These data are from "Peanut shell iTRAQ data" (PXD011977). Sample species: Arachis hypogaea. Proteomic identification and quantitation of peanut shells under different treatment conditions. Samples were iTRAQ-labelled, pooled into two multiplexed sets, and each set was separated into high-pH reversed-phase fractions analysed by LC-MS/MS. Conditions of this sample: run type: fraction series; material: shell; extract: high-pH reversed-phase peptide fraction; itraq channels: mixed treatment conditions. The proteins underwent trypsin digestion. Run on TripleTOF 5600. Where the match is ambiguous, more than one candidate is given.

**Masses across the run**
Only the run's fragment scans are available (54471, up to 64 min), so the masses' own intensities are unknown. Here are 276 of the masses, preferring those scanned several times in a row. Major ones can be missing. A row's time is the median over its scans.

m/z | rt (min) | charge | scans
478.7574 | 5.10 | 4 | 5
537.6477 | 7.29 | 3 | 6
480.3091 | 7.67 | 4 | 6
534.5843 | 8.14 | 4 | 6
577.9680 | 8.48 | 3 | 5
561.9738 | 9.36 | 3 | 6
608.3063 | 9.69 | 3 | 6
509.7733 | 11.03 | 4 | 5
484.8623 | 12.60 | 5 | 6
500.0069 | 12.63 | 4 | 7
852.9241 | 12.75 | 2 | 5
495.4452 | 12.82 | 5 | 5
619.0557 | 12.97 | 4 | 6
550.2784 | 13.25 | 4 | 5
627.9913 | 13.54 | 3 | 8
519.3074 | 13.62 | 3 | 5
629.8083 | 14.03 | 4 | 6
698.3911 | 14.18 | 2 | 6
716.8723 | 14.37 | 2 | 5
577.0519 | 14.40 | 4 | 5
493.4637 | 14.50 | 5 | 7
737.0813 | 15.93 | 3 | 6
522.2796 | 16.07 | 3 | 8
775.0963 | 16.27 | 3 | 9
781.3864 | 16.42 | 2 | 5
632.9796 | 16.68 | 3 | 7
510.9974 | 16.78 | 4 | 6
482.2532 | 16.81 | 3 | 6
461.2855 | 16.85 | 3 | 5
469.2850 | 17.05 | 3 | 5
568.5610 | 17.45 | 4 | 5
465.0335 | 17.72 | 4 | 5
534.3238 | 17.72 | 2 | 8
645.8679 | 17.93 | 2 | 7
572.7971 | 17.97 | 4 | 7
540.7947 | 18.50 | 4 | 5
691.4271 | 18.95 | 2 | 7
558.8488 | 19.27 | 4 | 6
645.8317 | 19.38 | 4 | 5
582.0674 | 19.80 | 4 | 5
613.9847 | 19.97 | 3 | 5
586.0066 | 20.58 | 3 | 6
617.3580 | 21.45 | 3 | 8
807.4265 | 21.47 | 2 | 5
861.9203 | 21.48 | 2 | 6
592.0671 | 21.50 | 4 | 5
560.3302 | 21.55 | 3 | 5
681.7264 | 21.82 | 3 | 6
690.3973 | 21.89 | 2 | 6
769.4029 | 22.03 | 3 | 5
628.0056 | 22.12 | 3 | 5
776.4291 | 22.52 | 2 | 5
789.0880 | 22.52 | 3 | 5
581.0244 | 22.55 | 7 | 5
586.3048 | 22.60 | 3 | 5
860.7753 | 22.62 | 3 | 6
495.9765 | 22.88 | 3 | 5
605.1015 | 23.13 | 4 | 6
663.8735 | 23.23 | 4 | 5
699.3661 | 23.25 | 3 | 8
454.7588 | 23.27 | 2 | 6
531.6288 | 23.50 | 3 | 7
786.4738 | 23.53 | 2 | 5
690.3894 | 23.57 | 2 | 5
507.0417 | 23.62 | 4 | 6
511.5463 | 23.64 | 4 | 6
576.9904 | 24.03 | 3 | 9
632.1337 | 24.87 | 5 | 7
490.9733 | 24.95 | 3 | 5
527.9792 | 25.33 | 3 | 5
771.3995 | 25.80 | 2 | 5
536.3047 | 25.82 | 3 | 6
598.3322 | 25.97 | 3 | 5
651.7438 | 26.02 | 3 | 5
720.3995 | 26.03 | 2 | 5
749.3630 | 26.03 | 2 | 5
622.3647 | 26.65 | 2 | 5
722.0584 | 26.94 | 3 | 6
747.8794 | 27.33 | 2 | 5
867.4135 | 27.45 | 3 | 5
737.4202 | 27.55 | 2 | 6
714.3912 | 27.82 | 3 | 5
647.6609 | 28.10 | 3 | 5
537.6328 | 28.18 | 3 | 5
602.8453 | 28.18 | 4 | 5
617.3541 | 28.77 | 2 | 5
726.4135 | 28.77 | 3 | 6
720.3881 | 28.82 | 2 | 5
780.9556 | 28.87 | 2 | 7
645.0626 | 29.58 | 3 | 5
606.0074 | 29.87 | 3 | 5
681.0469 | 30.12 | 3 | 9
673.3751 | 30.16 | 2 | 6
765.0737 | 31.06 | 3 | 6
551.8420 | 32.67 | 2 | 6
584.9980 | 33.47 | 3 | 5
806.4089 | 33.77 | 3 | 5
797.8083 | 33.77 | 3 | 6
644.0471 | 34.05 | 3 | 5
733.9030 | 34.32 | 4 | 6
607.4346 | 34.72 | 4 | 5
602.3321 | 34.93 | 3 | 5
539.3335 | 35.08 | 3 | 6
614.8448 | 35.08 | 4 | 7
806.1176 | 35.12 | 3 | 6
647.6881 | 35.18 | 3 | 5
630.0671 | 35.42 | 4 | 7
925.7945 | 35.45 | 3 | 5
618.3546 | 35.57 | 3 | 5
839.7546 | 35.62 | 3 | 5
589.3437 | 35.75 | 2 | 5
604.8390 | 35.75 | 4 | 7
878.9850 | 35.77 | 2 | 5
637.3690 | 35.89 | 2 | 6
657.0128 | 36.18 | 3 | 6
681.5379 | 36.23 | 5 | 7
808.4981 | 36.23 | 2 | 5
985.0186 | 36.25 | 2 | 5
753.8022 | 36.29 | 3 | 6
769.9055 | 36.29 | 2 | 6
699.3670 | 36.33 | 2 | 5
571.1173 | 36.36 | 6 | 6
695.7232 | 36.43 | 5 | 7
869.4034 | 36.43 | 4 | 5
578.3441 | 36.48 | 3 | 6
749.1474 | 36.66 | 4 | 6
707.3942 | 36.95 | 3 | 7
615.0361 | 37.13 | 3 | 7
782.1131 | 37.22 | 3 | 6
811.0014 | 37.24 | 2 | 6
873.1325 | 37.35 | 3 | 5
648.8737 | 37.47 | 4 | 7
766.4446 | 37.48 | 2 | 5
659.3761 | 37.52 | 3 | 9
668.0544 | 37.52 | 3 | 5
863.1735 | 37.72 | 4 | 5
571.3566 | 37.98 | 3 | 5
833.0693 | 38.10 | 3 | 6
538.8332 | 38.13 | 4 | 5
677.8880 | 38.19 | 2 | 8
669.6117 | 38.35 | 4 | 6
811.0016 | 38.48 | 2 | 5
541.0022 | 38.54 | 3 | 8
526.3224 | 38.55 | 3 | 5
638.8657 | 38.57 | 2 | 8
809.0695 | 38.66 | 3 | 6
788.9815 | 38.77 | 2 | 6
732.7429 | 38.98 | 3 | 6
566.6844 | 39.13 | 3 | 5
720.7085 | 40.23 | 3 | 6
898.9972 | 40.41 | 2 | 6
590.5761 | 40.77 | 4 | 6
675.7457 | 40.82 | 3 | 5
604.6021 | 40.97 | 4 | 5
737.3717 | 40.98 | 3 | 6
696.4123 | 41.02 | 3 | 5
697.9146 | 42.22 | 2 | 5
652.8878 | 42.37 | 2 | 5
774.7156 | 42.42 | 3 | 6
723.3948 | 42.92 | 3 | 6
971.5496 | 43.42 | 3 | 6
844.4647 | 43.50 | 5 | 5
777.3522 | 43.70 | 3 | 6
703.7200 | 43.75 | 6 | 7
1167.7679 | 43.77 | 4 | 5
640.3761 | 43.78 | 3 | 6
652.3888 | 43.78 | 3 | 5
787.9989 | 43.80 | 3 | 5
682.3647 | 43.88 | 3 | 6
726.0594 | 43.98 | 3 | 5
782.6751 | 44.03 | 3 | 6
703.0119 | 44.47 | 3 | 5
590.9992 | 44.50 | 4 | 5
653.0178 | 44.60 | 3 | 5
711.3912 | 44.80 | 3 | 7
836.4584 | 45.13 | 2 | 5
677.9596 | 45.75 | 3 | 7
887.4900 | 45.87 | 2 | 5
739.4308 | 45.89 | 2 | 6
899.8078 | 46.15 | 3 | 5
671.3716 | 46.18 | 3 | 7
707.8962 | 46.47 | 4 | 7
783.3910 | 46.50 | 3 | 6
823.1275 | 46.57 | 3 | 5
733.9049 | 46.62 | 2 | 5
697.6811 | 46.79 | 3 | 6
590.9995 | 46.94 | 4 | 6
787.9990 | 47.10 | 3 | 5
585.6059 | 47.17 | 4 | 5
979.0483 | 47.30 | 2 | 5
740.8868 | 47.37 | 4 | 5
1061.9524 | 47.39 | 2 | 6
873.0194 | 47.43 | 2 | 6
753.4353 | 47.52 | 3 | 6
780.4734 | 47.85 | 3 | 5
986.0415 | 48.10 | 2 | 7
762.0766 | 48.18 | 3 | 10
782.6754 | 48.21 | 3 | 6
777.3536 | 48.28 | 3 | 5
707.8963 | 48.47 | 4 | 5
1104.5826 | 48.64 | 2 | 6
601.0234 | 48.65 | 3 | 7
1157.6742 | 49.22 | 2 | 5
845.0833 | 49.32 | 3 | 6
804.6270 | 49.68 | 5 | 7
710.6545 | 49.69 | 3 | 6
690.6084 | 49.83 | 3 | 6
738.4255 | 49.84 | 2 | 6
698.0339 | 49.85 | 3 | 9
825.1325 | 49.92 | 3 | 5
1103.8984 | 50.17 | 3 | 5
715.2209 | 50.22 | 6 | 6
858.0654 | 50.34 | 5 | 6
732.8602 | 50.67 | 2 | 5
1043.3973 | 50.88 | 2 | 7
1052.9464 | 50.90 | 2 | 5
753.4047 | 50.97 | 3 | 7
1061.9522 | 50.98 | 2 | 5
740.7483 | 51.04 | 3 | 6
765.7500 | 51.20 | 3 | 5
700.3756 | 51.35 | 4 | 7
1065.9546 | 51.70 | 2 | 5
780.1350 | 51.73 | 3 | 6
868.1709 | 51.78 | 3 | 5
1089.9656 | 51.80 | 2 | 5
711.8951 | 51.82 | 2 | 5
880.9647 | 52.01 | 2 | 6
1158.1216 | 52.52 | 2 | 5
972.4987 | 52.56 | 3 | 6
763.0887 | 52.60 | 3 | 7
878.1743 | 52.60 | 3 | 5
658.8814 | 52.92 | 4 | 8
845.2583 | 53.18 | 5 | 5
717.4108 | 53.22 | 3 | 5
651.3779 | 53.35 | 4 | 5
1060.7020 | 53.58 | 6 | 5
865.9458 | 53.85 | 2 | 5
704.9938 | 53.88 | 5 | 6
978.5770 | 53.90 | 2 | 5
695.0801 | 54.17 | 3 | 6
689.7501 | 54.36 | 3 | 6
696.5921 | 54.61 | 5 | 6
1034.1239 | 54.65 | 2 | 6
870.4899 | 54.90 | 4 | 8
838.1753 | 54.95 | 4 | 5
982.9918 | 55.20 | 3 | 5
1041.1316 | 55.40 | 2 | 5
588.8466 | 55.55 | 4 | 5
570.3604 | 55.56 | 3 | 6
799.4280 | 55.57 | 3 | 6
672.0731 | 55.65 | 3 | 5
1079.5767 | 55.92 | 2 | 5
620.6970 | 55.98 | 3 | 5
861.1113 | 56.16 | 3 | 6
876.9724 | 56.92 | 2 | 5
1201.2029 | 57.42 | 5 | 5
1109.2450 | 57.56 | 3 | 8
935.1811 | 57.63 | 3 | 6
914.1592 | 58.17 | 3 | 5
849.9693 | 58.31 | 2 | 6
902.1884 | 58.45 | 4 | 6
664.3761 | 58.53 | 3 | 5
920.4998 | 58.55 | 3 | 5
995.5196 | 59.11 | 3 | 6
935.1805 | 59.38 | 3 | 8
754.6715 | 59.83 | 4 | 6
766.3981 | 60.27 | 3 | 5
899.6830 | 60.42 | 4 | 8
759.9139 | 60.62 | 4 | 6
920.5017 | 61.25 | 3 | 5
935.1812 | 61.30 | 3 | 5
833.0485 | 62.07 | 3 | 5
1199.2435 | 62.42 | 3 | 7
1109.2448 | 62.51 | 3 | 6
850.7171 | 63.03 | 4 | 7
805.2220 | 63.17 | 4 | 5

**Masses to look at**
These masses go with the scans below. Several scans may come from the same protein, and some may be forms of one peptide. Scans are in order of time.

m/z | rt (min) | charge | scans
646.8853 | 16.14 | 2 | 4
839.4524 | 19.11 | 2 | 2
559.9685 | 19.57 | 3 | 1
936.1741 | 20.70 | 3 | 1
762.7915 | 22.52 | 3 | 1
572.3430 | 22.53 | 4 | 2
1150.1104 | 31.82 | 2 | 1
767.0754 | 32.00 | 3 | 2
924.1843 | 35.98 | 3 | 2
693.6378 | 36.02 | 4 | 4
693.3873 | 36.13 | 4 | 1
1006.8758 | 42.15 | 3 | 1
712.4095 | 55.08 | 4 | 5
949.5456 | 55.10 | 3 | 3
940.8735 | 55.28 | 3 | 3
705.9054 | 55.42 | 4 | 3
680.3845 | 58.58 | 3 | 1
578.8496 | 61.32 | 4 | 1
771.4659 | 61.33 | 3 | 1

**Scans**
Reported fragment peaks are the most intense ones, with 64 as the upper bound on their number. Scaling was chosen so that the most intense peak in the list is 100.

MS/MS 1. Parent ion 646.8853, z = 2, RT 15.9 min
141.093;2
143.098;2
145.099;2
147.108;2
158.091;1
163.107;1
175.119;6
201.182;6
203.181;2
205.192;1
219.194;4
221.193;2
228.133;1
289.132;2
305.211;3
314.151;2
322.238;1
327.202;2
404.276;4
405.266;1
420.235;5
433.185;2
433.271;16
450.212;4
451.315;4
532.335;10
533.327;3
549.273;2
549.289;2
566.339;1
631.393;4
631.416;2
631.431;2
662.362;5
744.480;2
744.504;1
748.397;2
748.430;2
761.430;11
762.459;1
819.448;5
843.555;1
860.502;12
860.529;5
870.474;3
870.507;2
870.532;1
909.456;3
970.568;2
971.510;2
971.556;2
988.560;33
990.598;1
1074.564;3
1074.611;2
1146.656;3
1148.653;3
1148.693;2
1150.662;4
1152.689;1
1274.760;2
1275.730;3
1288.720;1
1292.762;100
Annotation: 175.119 = y(1) +R, 450.212 = y(4) +GSM, 549.289 = y(5) +V, 662.362 = y(6) +L, 761.430 = y(7) +V, 860.502 = y(8) +V, 433.271 = b(1) +(itraq8)-Q, 532.335 = b(2) +V, 631.416 = b(3) +V, 744.504 = b(4) +L, 843.555 = b(5) +V, 158.091 = y(1)-NH3, 289.132 = y(2)-NH3, 433.185 = y(4)-NH3, 1292.762 = precursor, 305.211 = whole tag
Rank 1: (itraq8)-QVVLVGSMR
Chance of being right: 0.99

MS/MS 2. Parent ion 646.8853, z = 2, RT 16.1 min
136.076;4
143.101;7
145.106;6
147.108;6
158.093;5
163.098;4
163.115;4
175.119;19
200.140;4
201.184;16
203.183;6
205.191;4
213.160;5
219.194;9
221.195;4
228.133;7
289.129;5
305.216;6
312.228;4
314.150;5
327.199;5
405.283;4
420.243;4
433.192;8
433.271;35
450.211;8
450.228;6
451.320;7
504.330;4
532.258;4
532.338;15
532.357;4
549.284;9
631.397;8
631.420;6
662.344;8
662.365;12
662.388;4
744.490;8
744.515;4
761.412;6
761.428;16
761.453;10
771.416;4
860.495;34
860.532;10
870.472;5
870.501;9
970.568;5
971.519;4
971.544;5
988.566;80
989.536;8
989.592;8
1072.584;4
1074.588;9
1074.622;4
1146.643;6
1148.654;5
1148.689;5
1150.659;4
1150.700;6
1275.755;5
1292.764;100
The same precursor as scan 1 and at about the same time. Shared peaks include scan 1's b(2), b(4), y(1), y(4), y(5), y(6), y(7) and y(8).
Annotation: 175.119 = y(1) +R, 450.211 = y(4) +GSM, 549.284 = y(5) +V, 662.365 = y(6) +L, 761.428 = y(7) +V, 860.495 = y(8) +V, 433.271 = b(1) +(itraq8)-Q, 532.338 = b(2) +V, 631.397 = b(3) +V, 744.490 = b(4) +L, 158.093 = y(1)-NH3, 289.129 = y(2)-NH3, 433.192 = y(4)-NH3, 532.258 = y(5)-NH3, 1292.764 = precursor, 312.228 = int VVL
Rank 1: (itraq8)-QVVLVGSMR
Chance of being right: 0.99

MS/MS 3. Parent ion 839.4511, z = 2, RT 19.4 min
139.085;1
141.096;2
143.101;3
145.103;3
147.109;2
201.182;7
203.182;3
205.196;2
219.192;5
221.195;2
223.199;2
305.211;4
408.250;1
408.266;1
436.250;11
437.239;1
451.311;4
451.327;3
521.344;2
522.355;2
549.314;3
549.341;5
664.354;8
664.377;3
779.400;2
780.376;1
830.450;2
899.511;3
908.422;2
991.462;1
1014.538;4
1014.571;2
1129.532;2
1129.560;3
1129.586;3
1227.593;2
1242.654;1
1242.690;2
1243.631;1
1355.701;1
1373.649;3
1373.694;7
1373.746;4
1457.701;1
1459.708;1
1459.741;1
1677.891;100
Annotation: 451.311 = y(1) +K(itraq8), 522.355 = y(2) +A, 899.511 = y(5) +ETF, 1014.538 = y(6) +D, 1129.560 = y(7) +N(deam), 1242.654 = y(8) +L, 436.250 = b(1) +(itraq8)-M, 549.341 = b(2) +L, 664.354 = b(3) +N(deam), 779.400 = b(4) +D, 908.422 = b(5) +E, 1227.593 = b(8) +TFA, 991.462 = b(6)-H2O, 521.344 = a(2), 830.450 = precursor-H2O 2+, 1677.891 = precursor, 305.211 = whole tag
Rank 1: (itraq8)-MLN(deam)DETFAK(itraq8)
Chance of being right: 0.99

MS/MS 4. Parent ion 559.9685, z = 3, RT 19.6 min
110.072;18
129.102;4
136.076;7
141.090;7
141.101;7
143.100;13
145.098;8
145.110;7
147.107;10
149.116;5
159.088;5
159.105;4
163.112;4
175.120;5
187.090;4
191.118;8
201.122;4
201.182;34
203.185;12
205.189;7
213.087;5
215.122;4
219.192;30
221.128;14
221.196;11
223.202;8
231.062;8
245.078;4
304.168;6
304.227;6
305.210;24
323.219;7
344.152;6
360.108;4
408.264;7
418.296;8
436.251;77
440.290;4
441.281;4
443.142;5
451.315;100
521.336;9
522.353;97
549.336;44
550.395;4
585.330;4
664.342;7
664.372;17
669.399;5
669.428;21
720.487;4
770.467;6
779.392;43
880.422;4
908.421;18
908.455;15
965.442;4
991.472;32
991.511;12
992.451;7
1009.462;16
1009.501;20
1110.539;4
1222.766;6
The same neutral mass as scan 3, in a different charge state and at about the same time. The peaks in common include that scan's b(1), b(2), b(4), b(5), y(1) and y(2).
Annotation: 451.315 = y(1) +K(itraq8), 522.353 = y(2) +A, 669.428 = y(3) +F, 770.467 = y(4) +T, 436.251 = b(1) +(itraq8)-M, 549.336 = b(2) +L, 664.372 = b(3) +N(deam), 779.392 = b(4) +D, 908.421 = b(5) +E, 1009.462 = b(6) +T, 991.472 = b(6)-H2O, 992.451 = b(6)-NH3, 408.264 = a(1), 521.336 = a(2), 231.062 = int N(deam)D, 245.078 = int DE, 305.210 = whole tag
Rank 1: (itraq8)-MLN(deam)DETFAK(itraq8)
Chance of being right: 0.99

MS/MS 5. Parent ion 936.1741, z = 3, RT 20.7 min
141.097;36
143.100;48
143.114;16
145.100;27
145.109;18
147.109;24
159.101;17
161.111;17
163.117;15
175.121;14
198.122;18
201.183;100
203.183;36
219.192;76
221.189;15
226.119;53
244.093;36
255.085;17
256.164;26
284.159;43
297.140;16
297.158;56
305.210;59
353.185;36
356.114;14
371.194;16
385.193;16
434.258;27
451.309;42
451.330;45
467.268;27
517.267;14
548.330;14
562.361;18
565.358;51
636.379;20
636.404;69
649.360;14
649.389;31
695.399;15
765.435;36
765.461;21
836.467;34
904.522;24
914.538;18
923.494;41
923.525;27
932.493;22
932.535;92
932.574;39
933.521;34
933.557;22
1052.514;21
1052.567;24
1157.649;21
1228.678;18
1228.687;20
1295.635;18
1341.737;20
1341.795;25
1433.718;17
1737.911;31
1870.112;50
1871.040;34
Annotation: 451.309 = y(1) +K(itraq8), 565.358 = y(2) +N, 636.404 = y(3) +A, 765.435 = y(4) +E, 836.467 = y(5) +A, 923.525 = y(6) +S, 1052.567 = y(7) +E, 1295.635 = y(9) +DQ, 284.159 = b(3) +(ac)-AGL, 371.194 = b(4) +S, 932.535 = b(6) +EK(itraq8), 1157.649 = b(8) +PQ, 1228.687 = b(9) +A, 548.330 = y(2)-NH3, 353.185 = b(4)-H2O, 914.538 = b(6)-H2O, 1737.911 = b(14)-NH3, 256.164 = a(3), 297.158 = int PQA, 305.210 = whole tag
Rank 1: (ac)-AGLSEK(itraq8)PQALGIDQESAEANK(itraq8)
Chance of being right: 0.99

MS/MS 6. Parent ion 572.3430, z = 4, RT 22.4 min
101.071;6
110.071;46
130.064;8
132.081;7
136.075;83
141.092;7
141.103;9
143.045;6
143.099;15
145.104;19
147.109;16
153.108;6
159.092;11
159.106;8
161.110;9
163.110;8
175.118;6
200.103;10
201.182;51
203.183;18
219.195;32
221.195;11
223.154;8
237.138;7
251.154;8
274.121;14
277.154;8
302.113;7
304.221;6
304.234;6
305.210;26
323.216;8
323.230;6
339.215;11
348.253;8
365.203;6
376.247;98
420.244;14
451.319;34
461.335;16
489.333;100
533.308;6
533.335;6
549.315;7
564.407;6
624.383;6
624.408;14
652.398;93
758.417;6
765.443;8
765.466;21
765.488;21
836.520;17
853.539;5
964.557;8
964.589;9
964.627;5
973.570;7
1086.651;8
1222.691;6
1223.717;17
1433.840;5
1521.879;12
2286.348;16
Annotation: 451.319 = y(1) +K(itraq8), 652.398 = y(3) +NS, 765.488 = y(4) +L, 420.244 = b(1) +(itraq8)-D, 1223.717 = b(6), 1521.879 = b(9) +AAR, 2286.348 = precursor, 101.071 = immonium Q
Rank 1: (itraq8)-DQGEGK(itraq8)AARLNSK(itraq8)
Chance of being right: 0.30
Alternative assignments: (itraq8)-DLIEDK(itraq8)DREIK(itraq8) (0.15); anything else (0.55)
The fragments do not clearly separate these candidates.

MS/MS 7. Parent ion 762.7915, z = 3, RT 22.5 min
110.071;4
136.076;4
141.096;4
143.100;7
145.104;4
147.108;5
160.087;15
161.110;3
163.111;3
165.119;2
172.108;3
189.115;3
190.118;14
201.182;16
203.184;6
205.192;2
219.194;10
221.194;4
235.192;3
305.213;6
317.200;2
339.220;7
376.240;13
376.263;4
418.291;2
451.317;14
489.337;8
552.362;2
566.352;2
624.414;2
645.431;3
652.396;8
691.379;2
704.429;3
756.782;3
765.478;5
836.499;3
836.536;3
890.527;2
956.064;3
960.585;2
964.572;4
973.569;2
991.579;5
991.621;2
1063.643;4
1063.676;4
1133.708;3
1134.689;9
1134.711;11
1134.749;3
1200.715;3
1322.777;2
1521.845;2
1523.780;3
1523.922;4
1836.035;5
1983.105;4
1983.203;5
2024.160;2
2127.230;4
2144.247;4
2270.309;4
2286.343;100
Annotation: 451.317 = y(1) +K(itraq8), 652.396 = y(3) +NS, 765.478 = y(4) +L, 1063.643 = y(7) +AAR, 1521.845 = b(9), 1836.035 = b(12) +LNS, 756.782 = precursor-H2O 3+, 305.213 = whole tag
Rank 1: (itraq8)-DQGEGK(itraq8)AARLNSK(itraq8)
Chance of being right: 0.25
Alternative assignments: anything else (0.75)

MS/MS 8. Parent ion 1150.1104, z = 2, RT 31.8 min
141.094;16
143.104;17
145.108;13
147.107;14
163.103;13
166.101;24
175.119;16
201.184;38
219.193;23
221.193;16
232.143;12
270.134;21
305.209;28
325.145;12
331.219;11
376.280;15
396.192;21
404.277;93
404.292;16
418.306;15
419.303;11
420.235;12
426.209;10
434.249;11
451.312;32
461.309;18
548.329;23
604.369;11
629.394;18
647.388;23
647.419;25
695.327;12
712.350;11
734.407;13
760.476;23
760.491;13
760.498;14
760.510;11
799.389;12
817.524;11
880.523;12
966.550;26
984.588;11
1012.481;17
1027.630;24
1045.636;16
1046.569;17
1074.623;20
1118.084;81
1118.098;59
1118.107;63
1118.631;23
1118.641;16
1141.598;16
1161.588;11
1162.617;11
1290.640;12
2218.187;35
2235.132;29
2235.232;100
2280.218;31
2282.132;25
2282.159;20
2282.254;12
Annotation: 175.119 = y(1) +R, 232.143 = y(2) +G, 712.350 = y(6), 799.389 = y(7) +S, 1012.481 = y(9) +NV, 404.277 = b(1) +(itraq8)-V, 461.309 = b(2) +G, 548.329 = b(3) +S, 647.419 = b(4) +V, 760.491 = b(5) +L, 817.524 = b(6) +G, 1074.623 = b(8) +QE, 695.327 = y(6)-NH3, 629.394 = b(4)-H2O, 376.280 = a(1), 1118.107 = precursor-CH4SO 2+, 1141.598 = precursor-NH3 2+
Rank 1: (itraq8)-VGSVLGQENVNVSFM(ox)SVGR
Chance of being right: 0.99

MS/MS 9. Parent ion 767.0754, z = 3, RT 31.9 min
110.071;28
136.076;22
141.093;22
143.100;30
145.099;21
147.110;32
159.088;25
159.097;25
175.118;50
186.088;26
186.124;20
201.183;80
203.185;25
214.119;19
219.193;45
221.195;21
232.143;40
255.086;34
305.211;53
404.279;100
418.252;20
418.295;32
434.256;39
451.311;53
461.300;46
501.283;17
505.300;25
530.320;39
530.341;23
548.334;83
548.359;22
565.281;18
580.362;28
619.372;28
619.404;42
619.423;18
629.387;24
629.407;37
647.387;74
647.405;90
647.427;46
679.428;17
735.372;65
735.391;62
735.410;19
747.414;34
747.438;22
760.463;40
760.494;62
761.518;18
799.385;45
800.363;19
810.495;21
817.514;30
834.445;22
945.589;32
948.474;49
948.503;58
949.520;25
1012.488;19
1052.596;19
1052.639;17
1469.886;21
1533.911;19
Same neutral mass as scan 8, in a different charge state and at about the same time. Recurring here: scan 8's b(3), b(4), b(5), b(6), y(1), y(2), y(7) and y(9).
Annotation: 175.118 = y(1) +R, 232.143 = y(2) +G, 565.281 = y(5) +M(ox)SV, 799.385 = y(7) +SF, 1012.488 = y(9) +NV, 948.474 = y(18) 2+, 404.279 = b(1) +(itraq8)-V, 461.300 = b(2) +G, 548.334 = b(3) +S, 647.405 = b(4) +V, 760.494 = b(5) +L, 817.514 = b(6) +G, 945.589 = b(7) +Q, 501.283 = y(5)-CH4SO, 530.320 = b(3)-H2O, 629.387 = b(4)-H2O, 305.211 = whole tag
Rank 1: (itraq8)-VGSVLGQENVNVSFM(ox)SVGR
Chance of being right: 0.99

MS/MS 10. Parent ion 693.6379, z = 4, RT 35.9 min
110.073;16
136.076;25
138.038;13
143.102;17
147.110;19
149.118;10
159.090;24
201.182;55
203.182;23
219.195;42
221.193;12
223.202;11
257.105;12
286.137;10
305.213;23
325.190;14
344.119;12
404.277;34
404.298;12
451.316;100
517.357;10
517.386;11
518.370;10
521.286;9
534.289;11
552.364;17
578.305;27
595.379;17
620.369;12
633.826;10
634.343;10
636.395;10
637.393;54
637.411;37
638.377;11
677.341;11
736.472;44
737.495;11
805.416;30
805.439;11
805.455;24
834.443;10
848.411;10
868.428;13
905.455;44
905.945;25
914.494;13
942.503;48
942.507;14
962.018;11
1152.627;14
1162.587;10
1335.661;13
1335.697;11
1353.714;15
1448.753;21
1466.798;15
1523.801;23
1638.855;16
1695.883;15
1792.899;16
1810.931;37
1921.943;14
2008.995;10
Annotation: 451.316 = y(1) +K(itraq8), 637.393 = y(2) +W, 736.472 = y(3) +V, 578.305 = b(3) +(itraq8)-GTD, 805.439 = b(5) +LN, 942.503 = b(6) +H, 1152.627 = b(8) +PL, 1353.714 = b(10) +NS, 1466.798 = b(11) +L, 1523.801 = b(12) +G, 1638.855 = b(13) +N(deam), 1695.883 = b(14) +G, 905.455 = b(15) 2+ +N, 620.369 = y(2)-NH3, 1335.697 = b(10)-H2O, 1448.753 = b(11)-H2O, 1792.899 = b(15)-NH3, 325.190 = int PLN, 344.119 = int GN(deam)GN, 110.073 = immonium H, 159.090 = immonium W, 305.213 = whole tag
Rank 1: (itraq8)-GTDLNHPLNSLGN(deam)GNILVWK(itraq8)
Chance of being right: 0.80
Alternative assignments: (itraq8)-GTDLNHPLNSLGNGN(deam)ILVWK(itraq8) (0.10)
The fragments leave the site open.

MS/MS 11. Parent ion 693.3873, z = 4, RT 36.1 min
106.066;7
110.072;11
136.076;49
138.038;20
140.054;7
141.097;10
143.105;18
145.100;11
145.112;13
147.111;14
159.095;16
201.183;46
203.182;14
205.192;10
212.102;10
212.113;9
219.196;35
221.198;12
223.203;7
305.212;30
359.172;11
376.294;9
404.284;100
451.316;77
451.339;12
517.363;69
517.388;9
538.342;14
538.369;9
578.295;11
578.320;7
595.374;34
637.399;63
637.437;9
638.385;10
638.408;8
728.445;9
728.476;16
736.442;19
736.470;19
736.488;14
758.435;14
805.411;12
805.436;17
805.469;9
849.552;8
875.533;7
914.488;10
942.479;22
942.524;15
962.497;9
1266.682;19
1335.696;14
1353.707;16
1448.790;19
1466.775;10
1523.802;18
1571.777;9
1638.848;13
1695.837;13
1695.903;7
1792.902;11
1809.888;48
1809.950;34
Annotation: 451.316 = y(1) +K(itraq8), 637.399 = y(2) +W, 736.470 = y(3) +V, 849.552 = y(4) +L, 578.320 = b(3) +(itraq8)-GTD, 805.436 = b(5) +LN, 942.479 = b(6) +H, 1266.682 = b(9) +PLN, 1353.707 = b(10) +S, 1466.775 = b(11) +L, 1523.802 = b(12) +G, 1335.696 = b(10)-H2O, 1448.790 = b(11)-H2O, 110.072 = immonium H, 305.212 = whole tag, 638.408 = y(2) iso1
Rank 1: (itraq8)-GTDLNHPLNSLGNGNILVWK(itraq8)
Chance of being right: 0.99

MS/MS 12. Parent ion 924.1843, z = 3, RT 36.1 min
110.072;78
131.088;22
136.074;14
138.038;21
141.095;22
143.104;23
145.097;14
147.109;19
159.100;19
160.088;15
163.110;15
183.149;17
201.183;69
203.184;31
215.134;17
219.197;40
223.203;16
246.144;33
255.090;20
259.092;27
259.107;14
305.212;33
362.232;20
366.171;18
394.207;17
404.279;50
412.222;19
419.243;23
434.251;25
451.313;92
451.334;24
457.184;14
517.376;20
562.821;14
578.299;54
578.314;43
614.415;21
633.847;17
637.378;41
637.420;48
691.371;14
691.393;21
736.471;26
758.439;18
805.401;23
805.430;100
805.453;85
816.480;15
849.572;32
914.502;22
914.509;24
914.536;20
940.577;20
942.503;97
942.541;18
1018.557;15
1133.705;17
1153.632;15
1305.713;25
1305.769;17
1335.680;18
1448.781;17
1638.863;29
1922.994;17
The same neutral mass as scan 11, at another charge and at about the same time. The peaks in common include scan 11's b(3), b(5), y(1) and y(3).
Annotation: 451.313 = y(1) +K(itraq8), 736.471 = y(3) +VW, 1133.705 = y(7), 362.232 = b(1) +(itraq8)-G, 578.314 = b(3) +TD, 691.393 = b(4) +L, 805.430 = b(5) +N, 942.503 = b(6) +H, 633.847 = b(9) 2+ +PLN, 1335.680 = b(10)-H2O, 1448.781 = b(11)-H2O, 914.502 = a(6), 412.222 = int PLNS, 110.072 = immonium H, 305.212 = whole tag
Rank 1: (itraq8)-GTDLNHPLNSLGNGNILVWK(itraq8)
Chance of being right: 0.90

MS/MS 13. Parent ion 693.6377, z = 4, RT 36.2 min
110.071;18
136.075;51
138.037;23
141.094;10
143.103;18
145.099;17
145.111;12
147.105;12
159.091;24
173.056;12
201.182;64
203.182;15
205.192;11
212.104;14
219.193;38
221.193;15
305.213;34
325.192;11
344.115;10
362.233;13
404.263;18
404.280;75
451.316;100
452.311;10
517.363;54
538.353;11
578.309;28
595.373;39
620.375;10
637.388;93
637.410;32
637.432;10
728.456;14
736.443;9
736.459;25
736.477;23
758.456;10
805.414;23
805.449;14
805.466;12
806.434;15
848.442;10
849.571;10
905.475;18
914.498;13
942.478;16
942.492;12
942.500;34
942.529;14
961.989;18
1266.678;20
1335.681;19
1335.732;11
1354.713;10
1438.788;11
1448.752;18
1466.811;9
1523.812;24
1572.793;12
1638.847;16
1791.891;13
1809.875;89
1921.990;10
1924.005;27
Against scan 12, this peptide measures about 0.99 Da heavier. The peaks in common include that scan's b(1), b(3), b(6), y(1) and y(3).
Annotation: 451.316 = y(1) +K(itraq8), 637.388 = y(2) +W, 736.459 = y(3) +V, 362.233 = b(1) +(itraq8)-G, 578.309 = b(3) +TD, 805.449 = b(5) +LN, 942.492 = b(6) +H, 1266.678 = b(9) +PLN, 1466.811 = b(11) +SL, 1523.812 = b(12) +G, 1638.847 = b(13) +N(deam), 848.442 = b(14) 2+ +G, 1809.875 = b(15) +N, 961.989 = b(16) 2+ +I, 620.375 = y(2)-NH3, 1335.681 = b(10)-H2O, 1448.752 = b(11)-H2O, 1791.891 = b(15)-H2O, 914.498 = a(6), 1438.788 = a(11), 110.071 = immonium H, 159.091 = immonium W, 305.213 = whole tag
Rank 1: (itraq8)-GTDLNHPLNSLGN(deam)GNILVWK(itraq8)
Chance of being right: 0.90

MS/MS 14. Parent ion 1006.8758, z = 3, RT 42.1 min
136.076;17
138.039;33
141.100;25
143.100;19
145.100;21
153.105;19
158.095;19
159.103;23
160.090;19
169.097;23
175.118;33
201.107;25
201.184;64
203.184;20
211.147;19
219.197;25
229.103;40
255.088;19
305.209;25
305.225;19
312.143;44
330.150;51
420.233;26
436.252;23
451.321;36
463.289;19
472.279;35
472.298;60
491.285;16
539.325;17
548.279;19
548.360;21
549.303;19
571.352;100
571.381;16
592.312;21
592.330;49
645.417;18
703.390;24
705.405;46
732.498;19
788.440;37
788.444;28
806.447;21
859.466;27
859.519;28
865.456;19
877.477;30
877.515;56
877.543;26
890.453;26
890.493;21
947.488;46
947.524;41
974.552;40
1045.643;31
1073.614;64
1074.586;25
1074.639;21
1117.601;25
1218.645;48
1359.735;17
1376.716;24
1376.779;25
Annotation: 175.118 = y(1) +R, 472.279 = y(4) +PLS, 571.352 = y(5) +V, 947.488 = y(9), 1117.601 = y(11) +GL, 1218.645 = y(12) +T, 1376.716 = y(14) +GT, 463.289 = b(2) +(itraq8)-GT, 592.330 = b(3) +E, 705.405 = b(4) +I, 806.447 = b(5) +T, 877.477 = b(6) +A, 974.552 = b(7) +P, 1073.614 = b(8) +V, 158.095 = y(1)-NH3, 788.444 = b(5)-H2O, 859.466 = b(6)-H2O, 330.150 = int PMT
Rank 1: (itraq8)-GTEITAPVPMTPAAGTTGLGGFDVPLSR via the M+1 peak
Chance of being right: 0.99

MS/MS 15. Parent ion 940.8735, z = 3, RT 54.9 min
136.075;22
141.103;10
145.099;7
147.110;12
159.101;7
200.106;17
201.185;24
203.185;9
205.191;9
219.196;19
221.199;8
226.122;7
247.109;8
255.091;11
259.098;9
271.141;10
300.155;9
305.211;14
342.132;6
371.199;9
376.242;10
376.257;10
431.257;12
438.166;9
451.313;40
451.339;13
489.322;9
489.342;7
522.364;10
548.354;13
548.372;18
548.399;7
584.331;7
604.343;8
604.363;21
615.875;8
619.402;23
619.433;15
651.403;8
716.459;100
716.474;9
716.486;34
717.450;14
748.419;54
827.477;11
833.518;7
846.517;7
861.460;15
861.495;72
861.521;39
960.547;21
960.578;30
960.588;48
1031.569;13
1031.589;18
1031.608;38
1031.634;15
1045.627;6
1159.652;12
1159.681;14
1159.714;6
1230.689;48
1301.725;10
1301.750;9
Annotation: 451.313 = y(1) +K(itraq8), 522.364 = y(2) +A, 619.402 = y(3) +P, 716.459 = y(4) +P, 1045.627 = y(7) +TVE, 376.257 = b(1) +(itraq8)-A, 489.342 = b(2) +L, 604.363 = b(3) +D, 748.419 = b(5) +SG, 861.495 = b(6) +I, 960.578 = b(7) +V, 1031.608 = b(8) +A, 1159.652 = b(9) +Q, 1230.689 = b(10) +A, 1301.725 = b(11) +A, 827.477 = y(5)-H2O, 271.141 = int AQA, 300.155 = int ALD, 305.211 = whole tag
Rank 1: (itraq8)-ALDSGIVAQAALDVFTVEPPAK(itraq8)
Chance of being right: 0.99

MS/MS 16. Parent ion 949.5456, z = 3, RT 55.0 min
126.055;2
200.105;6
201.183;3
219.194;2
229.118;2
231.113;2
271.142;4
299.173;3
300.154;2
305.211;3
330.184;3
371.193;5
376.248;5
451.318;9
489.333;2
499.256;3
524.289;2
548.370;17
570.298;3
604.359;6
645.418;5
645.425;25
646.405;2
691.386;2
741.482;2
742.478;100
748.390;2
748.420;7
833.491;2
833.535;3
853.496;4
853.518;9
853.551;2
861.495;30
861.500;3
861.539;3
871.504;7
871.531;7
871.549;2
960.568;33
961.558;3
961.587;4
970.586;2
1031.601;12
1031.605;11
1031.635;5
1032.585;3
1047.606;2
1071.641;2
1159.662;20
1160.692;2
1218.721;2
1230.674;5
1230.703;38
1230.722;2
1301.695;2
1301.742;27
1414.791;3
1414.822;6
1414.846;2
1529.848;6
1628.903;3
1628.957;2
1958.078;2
Annotation: 451.318 = y(1) +K(itraq8), 548.370 = y(2) +P, 645.425 = y(3) +P, 742.478 = y(4) +P, 871.531 = y(5) +E, 970.586 = y(6) +V, 1071.641 = y(7) +T, 1218.721 = y(8) +F, 376.248 = b(1) +(itraq8)-A, 489.333 = b(2) +L, 604.359 = b(3) +D, 691.386 = b(4) +S, 748.420 = b(5) +G, 861.500 = b(6) +I, 960.568 = b(7) +V, 1031.605 = b(8) +A, 1159.662 = b(9) +Q, 1230.703 = b(10) +A, 1301.742 = b(11) +A, 1414.822 = b(12) +L, 1529.848 = b(13) +D, 1628.903 = b(14) +V, 853.518 = y(5)-H2O, 1414.791 = y(10)-H2O, 1958.078 = b(17)-H2O, 200.105 = int AQ, 229.118 = int LD, 271.142 = int AQA, 299.173 = int VAQ, 300.154 = int ALD, 371.193 = int AALD, 305.211 = whole tag
Rank 1: (itraq8)-ALDSGIVAQAALDVFTVEPPPK(itraq8)
Chance of being right: 0.99

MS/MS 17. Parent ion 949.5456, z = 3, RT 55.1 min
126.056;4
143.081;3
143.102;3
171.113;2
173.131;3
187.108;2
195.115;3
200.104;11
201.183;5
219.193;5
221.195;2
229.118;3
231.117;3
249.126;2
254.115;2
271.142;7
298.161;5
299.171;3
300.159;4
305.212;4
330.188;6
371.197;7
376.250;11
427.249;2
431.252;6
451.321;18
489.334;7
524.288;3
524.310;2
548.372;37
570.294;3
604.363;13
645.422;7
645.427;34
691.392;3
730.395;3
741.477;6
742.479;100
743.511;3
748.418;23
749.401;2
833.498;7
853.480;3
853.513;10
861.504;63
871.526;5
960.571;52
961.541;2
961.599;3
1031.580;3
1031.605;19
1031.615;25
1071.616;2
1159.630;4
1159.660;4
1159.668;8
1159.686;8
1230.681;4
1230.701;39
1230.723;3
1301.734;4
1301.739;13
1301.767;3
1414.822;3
The same precursor as scan 16 and at about the same time. The peaks in common include scan 16's b(10), b(11), b(12), y(1), y(2), y(3), y(4) and y(5).
Annotation: 451.321 = y(1) +K(itraq8), 548.372 = y(2) +P, 645.422 = y(3) +P, 742.479 = y(4) +P, 871.526 = y(5) +E, 376.250 = b(1) +(itraq8)-A, 489.334 = b(2) +L, 604.363 = b(3) +D, 691.392 = b(4) +S, 748.418 = b(5) +G, 861.504 = b(6) +I, 960.571 = b(7) +V, 1031.605 = b(8) +A, 1159.660 = b(9) +Q, 1230.701 = b(10) +A, 1301.739 = b(11) +A, 1414.822 = b(12) +L, 853.513 = y(5)-H2O, 730.395 = b(5)-H2O, 143.081 = int AA, 171.113 = int GI, 195.115 = int PP, 200.104 = int AQ, 229.118 = int LD, 249.126 = int FT, 271.142 = int AQA, 299.171 = int VAQ, 305.212 = whole tag
Rank 1: (itraq8)-ALDSGIVAQAALDVFTVEPPPK(itraq8)
Chance of being right: 0.99

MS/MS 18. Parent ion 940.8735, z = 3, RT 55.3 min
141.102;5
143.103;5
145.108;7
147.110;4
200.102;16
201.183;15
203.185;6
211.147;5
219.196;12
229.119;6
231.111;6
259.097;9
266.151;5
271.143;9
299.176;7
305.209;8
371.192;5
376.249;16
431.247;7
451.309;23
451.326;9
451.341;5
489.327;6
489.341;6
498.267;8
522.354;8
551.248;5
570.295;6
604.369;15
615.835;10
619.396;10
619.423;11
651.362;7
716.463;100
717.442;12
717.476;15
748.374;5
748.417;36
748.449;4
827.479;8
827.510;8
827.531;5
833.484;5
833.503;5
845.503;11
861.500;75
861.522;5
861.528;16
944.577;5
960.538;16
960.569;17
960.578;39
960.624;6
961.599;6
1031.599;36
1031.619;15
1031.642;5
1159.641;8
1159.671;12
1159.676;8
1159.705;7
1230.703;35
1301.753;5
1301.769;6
The same precursor as scan 15 and at about the same time. The peaks in common include scan 15's b(6), b(7), b(8), b(9), b(10), b(11), y(2) and y(4).
Annotation: 451.326 = y(1) +K(itraq8), 522.354 = y(2) +A, 716.463 = y(4) +PP, 845.503 = y(5) +E, 944.577 = y(6) +V, 376.249 = b(1) +(itraq8)-A, 489.341 = b(2) +L, 604.369 = b(3) +D, 748.417 = b(5) +SG, 861.500 = b(6) +I, 960.569 = b(7) +V, 1031.599 = b(8) +A, 1159.671 = b(9) +Q, 1230.703 = b(10) +A, 1301.753 = b(11) +A, 827.479 = y(5)-H2O, 833.503 = a(6), 200.102 = int AQ, 229.119 = int LD, 266.151 = int PPA, 271.143 = int AQA, 371.192 = int AALD
Rank 1: (itraq8)-ALDSGIVAQAALDVFTVEPPAK(itraq8)
Chance of being right: 0.99

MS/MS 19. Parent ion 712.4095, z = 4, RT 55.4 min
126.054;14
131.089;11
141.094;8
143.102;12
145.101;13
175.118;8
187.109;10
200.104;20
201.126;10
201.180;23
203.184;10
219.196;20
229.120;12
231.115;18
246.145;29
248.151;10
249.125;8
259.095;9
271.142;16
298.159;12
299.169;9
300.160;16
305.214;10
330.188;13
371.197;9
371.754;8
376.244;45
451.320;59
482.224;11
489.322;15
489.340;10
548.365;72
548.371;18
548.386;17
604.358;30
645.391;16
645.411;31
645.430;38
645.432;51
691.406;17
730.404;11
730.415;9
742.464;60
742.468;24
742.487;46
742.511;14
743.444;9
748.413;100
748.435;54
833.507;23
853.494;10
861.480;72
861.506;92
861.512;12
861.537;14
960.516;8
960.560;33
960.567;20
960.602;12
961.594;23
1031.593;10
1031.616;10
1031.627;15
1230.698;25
Same neutral mass as scan 16, in a different charge state and at about the same time. The peaks in common include that scan's b(6), b(7), b(8), b(10), y(1), y(2), y(3) and y(4).
Annotation: 451.320 = y(1) +K(itraq8), 548.371 = y(2) +P, 645.430 = y(3) +P, 742.468 = y(4) +P, 376.244 = b(1) +(itraq8)-A, 489.340 = b(2) +L, 604.358 = b(3) +D, 691.406 = b(4) +S, 748.413 = b(5) +G, 861.506 = b(6) +I, 960.567 = b(7) +V, 1031.593 = b(8) +A, 1230.698 = b(10) +QA, 853.494 = y(5)-H2O, 730.404 = b(5)-H2O, 833.507 = a(6), 271.142 = int AQA, 299.169 = int VAQ, 305.214 = whole tag
Rank 1: (itraq8)-ALDSGIVAQAALDVFTVEPPPK(itraq8)
Chance of being right: 0.99

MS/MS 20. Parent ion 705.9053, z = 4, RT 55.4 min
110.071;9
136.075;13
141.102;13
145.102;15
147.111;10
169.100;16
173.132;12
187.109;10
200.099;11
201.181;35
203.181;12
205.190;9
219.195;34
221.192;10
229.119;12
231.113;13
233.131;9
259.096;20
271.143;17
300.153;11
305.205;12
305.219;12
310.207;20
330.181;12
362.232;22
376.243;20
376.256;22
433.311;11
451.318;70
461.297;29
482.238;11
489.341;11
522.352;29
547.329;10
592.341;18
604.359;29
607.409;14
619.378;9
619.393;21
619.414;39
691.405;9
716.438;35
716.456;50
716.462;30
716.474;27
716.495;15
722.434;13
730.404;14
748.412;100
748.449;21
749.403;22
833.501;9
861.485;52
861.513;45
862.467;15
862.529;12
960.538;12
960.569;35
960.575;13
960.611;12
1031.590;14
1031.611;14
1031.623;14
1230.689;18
Same neutral mass as scan 15, in a different charge state. Recurring here: scan 15's b(6), b(7), b(8), b(10), y(1), y(2), y(3) and y(4).
Annotation: 451.318 = y(1) +K(itraq8), 522.352 = y(2) +A, 619.414 = y(3) +P, 310.207 = y(3) 2+, 716.462 = y(4) +P, 376.256 = b(1) +(itraq8)-A, 489.341 = b(2) +L, 604.359 = b(3) +D, 691.405 = b(4) +S, 748.412 = b(5) +G, 861.485 = b(6) +I, 960.569 = b(7) +V, 1031.611 = b(8) +A, 1230.689 = b(10) +QA, 433.311 = y(1)-H2O, 730.404 = b(5)-H2O, 833.501 = a(6), 300.153 = int ALD
Rank 1: (itraq8)-ALDSGIVAQAALDVFTVEPPAK(itraq8)
Chance of being right: 0.99

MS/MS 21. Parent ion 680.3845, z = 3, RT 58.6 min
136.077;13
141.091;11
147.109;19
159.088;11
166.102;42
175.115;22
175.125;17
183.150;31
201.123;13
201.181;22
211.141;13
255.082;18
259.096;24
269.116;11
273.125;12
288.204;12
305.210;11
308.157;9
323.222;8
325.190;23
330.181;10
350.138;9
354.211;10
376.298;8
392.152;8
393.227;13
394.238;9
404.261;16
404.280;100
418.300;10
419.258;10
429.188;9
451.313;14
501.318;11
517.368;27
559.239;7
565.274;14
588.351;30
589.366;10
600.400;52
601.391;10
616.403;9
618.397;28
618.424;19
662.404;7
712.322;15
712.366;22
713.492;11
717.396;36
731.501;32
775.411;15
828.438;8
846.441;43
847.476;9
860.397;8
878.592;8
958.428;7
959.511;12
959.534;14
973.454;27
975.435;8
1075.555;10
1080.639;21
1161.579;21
Annotation: 288.204 = y(2) +LR, 501.318 = y(4) +NV, 588.351 = y(5) +S, 717.396 = y(6) +E, 846.441 = y(7) +E, 959.511 = y(8) +L, 1161.579 = y(10) +SD, 404.280 = b(1) +(itraq8)-V, 517.368 = b(2) +I, 618.424 = b(3) +T, 731.501 = b(4) +I, 1080.639 = b(7) +FSD, 828.438 = y(7)-H2O, 600.400 = b(3)-H2O, 713.492 = b(4)-H2O, 350.138 = int FSD
Rank 1: (itraq8)-VITIFSDLEESNVLR
Chance of being right: 0.99

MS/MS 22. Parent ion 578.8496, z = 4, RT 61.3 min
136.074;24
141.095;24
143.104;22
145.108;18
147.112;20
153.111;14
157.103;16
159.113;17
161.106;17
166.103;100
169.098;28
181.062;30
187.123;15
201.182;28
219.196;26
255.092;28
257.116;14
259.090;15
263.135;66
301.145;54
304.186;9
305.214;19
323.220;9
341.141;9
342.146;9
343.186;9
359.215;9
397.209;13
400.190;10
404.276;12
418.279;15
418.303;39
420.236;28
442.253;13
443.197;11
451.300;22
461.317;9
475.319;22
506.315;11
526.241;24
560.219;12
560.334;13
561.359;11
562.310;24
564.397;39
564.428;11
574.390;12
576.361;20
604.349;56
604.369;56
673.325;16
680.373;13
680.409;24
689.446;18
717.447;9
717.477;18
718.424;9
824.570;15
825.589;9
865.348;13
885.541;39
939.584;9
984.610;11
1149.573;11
Annotation: 564.397 = y(2) +K(itraq8)L, 824.570 = y(4) +FL, 418.303 = b(1) +(itraq8)-I, 475.319 = b(2) +G, 604.369 = b(3) +E, 717.447 = b(4) +I, 885.541 = b(6) +PA, 984.610 = b(7) +V, 404.276 = y(4)-NH3 2+, 576.361 = a(3), 305.214 = whole tag
Rank 1: (itraq8)-IGEIPAVEEFVFLK(itraq8)L
Chance of being right: 0.99

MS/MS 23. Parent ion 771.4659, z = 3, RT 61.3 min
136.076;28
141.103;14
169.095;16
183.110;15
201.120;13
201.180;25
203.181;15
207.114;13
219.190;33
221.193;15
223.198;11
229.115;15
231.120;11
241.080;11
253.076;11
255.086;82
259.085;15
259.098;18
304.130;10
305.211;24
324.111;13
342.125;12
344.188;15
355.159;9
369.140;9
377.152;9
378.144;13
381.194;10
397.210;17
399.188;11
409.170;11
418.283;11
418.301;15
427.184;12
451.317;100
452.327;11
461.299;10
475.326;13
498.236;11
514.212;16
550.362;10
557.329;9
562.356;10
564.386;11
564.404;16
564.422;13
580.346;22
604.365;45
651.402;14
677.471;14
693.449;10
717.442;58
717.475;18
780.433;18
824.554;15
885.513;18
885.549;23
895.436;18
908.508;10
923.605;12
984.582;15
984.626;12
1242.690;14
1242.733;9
Same neutral mass as scan 22, in a different charge state and at about the same time. Recurring here: that scan's b(1), b(2), b(3), b(4), b(6), y(2) and y(4).
Annotation: 564.404 = y(2) +K(itraq8)L, 824.554 = y(4) +FL, 923.605 = y(5) +V, 418.301 = b(1) +(itraq8)-I, 475.326 = b(2) +G, 604.365 = b(3) +E, 717.442 = b(4) +I, 885.549 = b(6) +PA, 1242.690 = b(9) +VEE, 305.211 = whole tag
Rank 1: (itraq8)-IGEIPAVEEFVFLK(itraq8)L
Chance of being right: 0.99

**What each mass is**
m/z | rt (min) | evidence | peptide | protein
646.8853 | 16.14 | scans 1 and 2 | (itraq8)-QVVLVGSMR | NAD(P)-binding domain-containing protein (A0A445DGI7)
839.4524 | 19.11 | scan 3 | (itraq8)-MLN(deam)DETFAK(itraq8) | D-3-phosphoglycerate dehydrogenase (A0A444XV99)
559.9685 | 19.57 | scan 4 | (itraq8)-MLN(deam)DETFAK(itraq8) | D-3-phosphoglycerate dehydrogenase (A0A444XV99)
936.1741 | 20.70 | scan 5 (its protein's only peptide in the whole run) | (ac)-AGLSEK(itraq8)PQALGIDQESAEANK(itraq8) | Pantothenate kinase 2 (A0A444X7N7) (rests on one peptide)
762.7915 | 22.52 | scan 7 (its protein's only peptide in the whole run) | (itraq8)-DQGEGK(itraq8)AARLNSK(itraq8) (only a guess) | COP1-interacting protein (A0A444Z1F7), if the peptide is right (rests on one peptide)
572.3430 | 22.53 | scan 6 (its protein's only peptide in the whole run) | (itraq8)-DQGEGK(itraq8)AARLNSK(itraq8) (only a guess) | COP1-interacting protein (A0A444Z1F7), if the peptide is right (rests on one peptide)
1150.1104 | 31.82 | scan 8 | (itraq8)-VGSVLGQENVNVSFM(ox)SVGR | D-3-phosphoglycerate dehydrogenase (A0A444XV99)
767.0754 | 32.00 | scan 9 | (itraq8)-VGSVLGQENVNVSFM(ox)SVGR | D-3-phosphoglycerate dehydrogenase (A0A444XV99)
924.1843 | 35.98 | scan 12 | (itraq8)-GTDLNHPLNSLGNGNILVWK(itraq8) | NAD(P)-binding domain-containing protein (A0A445DGI7)
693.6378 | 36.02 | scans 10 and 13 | (itraq8)-GTDLNHPLNSLGN(deam)GNILVWK(itraq8) | NAD(P)-binding domain-containing protein (A0A445DGI7)
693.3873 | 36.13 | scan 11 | (itraq8)-GTDLNHPLNSLGNGNILVWK(itraq8) | NAD(P)-binding domain-containing protein (A0A445DGI7)
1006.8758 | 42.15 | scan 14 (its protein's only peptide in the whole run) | (itraq8)-GTEITAPVPMTPAAGTTGLGGFDVPLSR via the M+1 peak | Pantothenate kinase 2 (A0A444X7N7) (rests on one peptide)
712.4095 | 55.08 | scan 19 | (itraq8)-ALDSGIVAQAALDVFTVEPPPK(itraq8) | a variant or close relative of D-3-phosphoglycerate dehydrogenase (A0A444XV99)
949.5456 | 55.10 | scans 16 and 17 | (itraq8)-ALDSGIVAQAALDVFTVEPPPK(itraq8) | a variant or close relative of D-3-phosphoglycerate dehydrogenase (A0A444XV99)
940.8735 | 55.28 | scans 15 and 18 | (itraq8)-ALDSGIVAQAALDVFTVEPPAK(itraq8) | D-3-phosphoglycerate dehydrogenase (A0A444XV99)
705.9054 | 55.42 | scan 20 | (itraq8)-ALDSGIVAQAALDVFTVEPPAK(itraq8) | D-3-phosphoglycerate dehydrogenase (A0A444XV99)
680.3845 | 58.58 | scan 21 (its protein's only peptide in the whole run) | (itraq8)-VITIFSDLEESNVLR | Exocyst complex component SEC5 (A0A444XT48) (rests on one peptide)
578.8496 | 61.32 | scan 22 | (itraq8)-IGEIPAVEEFVFLK(itraq8)L | D-3-phosphoglycerate dehydrogenase (A0A444XV99)
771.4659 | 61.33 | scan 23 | (itraq8)-IGEIPAVEEFVFLK(itraq8)L | D-3-phosphoglycerate dehydrogenase (A0A444XV99)

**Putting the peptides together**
- Scans 1, 2, 10, 11, 12 and 13: 2 peptides of NAD(P)-binding domain-containing protein (Ahy_A04g019770, A0A445DGI7). These scans cover residues 191-219 of its 826 residues.
- Scans 3, 4, 8, 9, 15, 16, 17, 18, 19, 20, 22 and 23: 5 peptides of D-3-phosphoglycerate dehydrogenase (Ahy_B09g099960, A0A444XV99) or of its close relatives.
- Scans 5 and 14: 2 peptides of Pantothenate kinase 2 (Ahy_B10g105304, A0A444X7N7). These scans cover residues 2-22 and 515-542 of its 942 residues.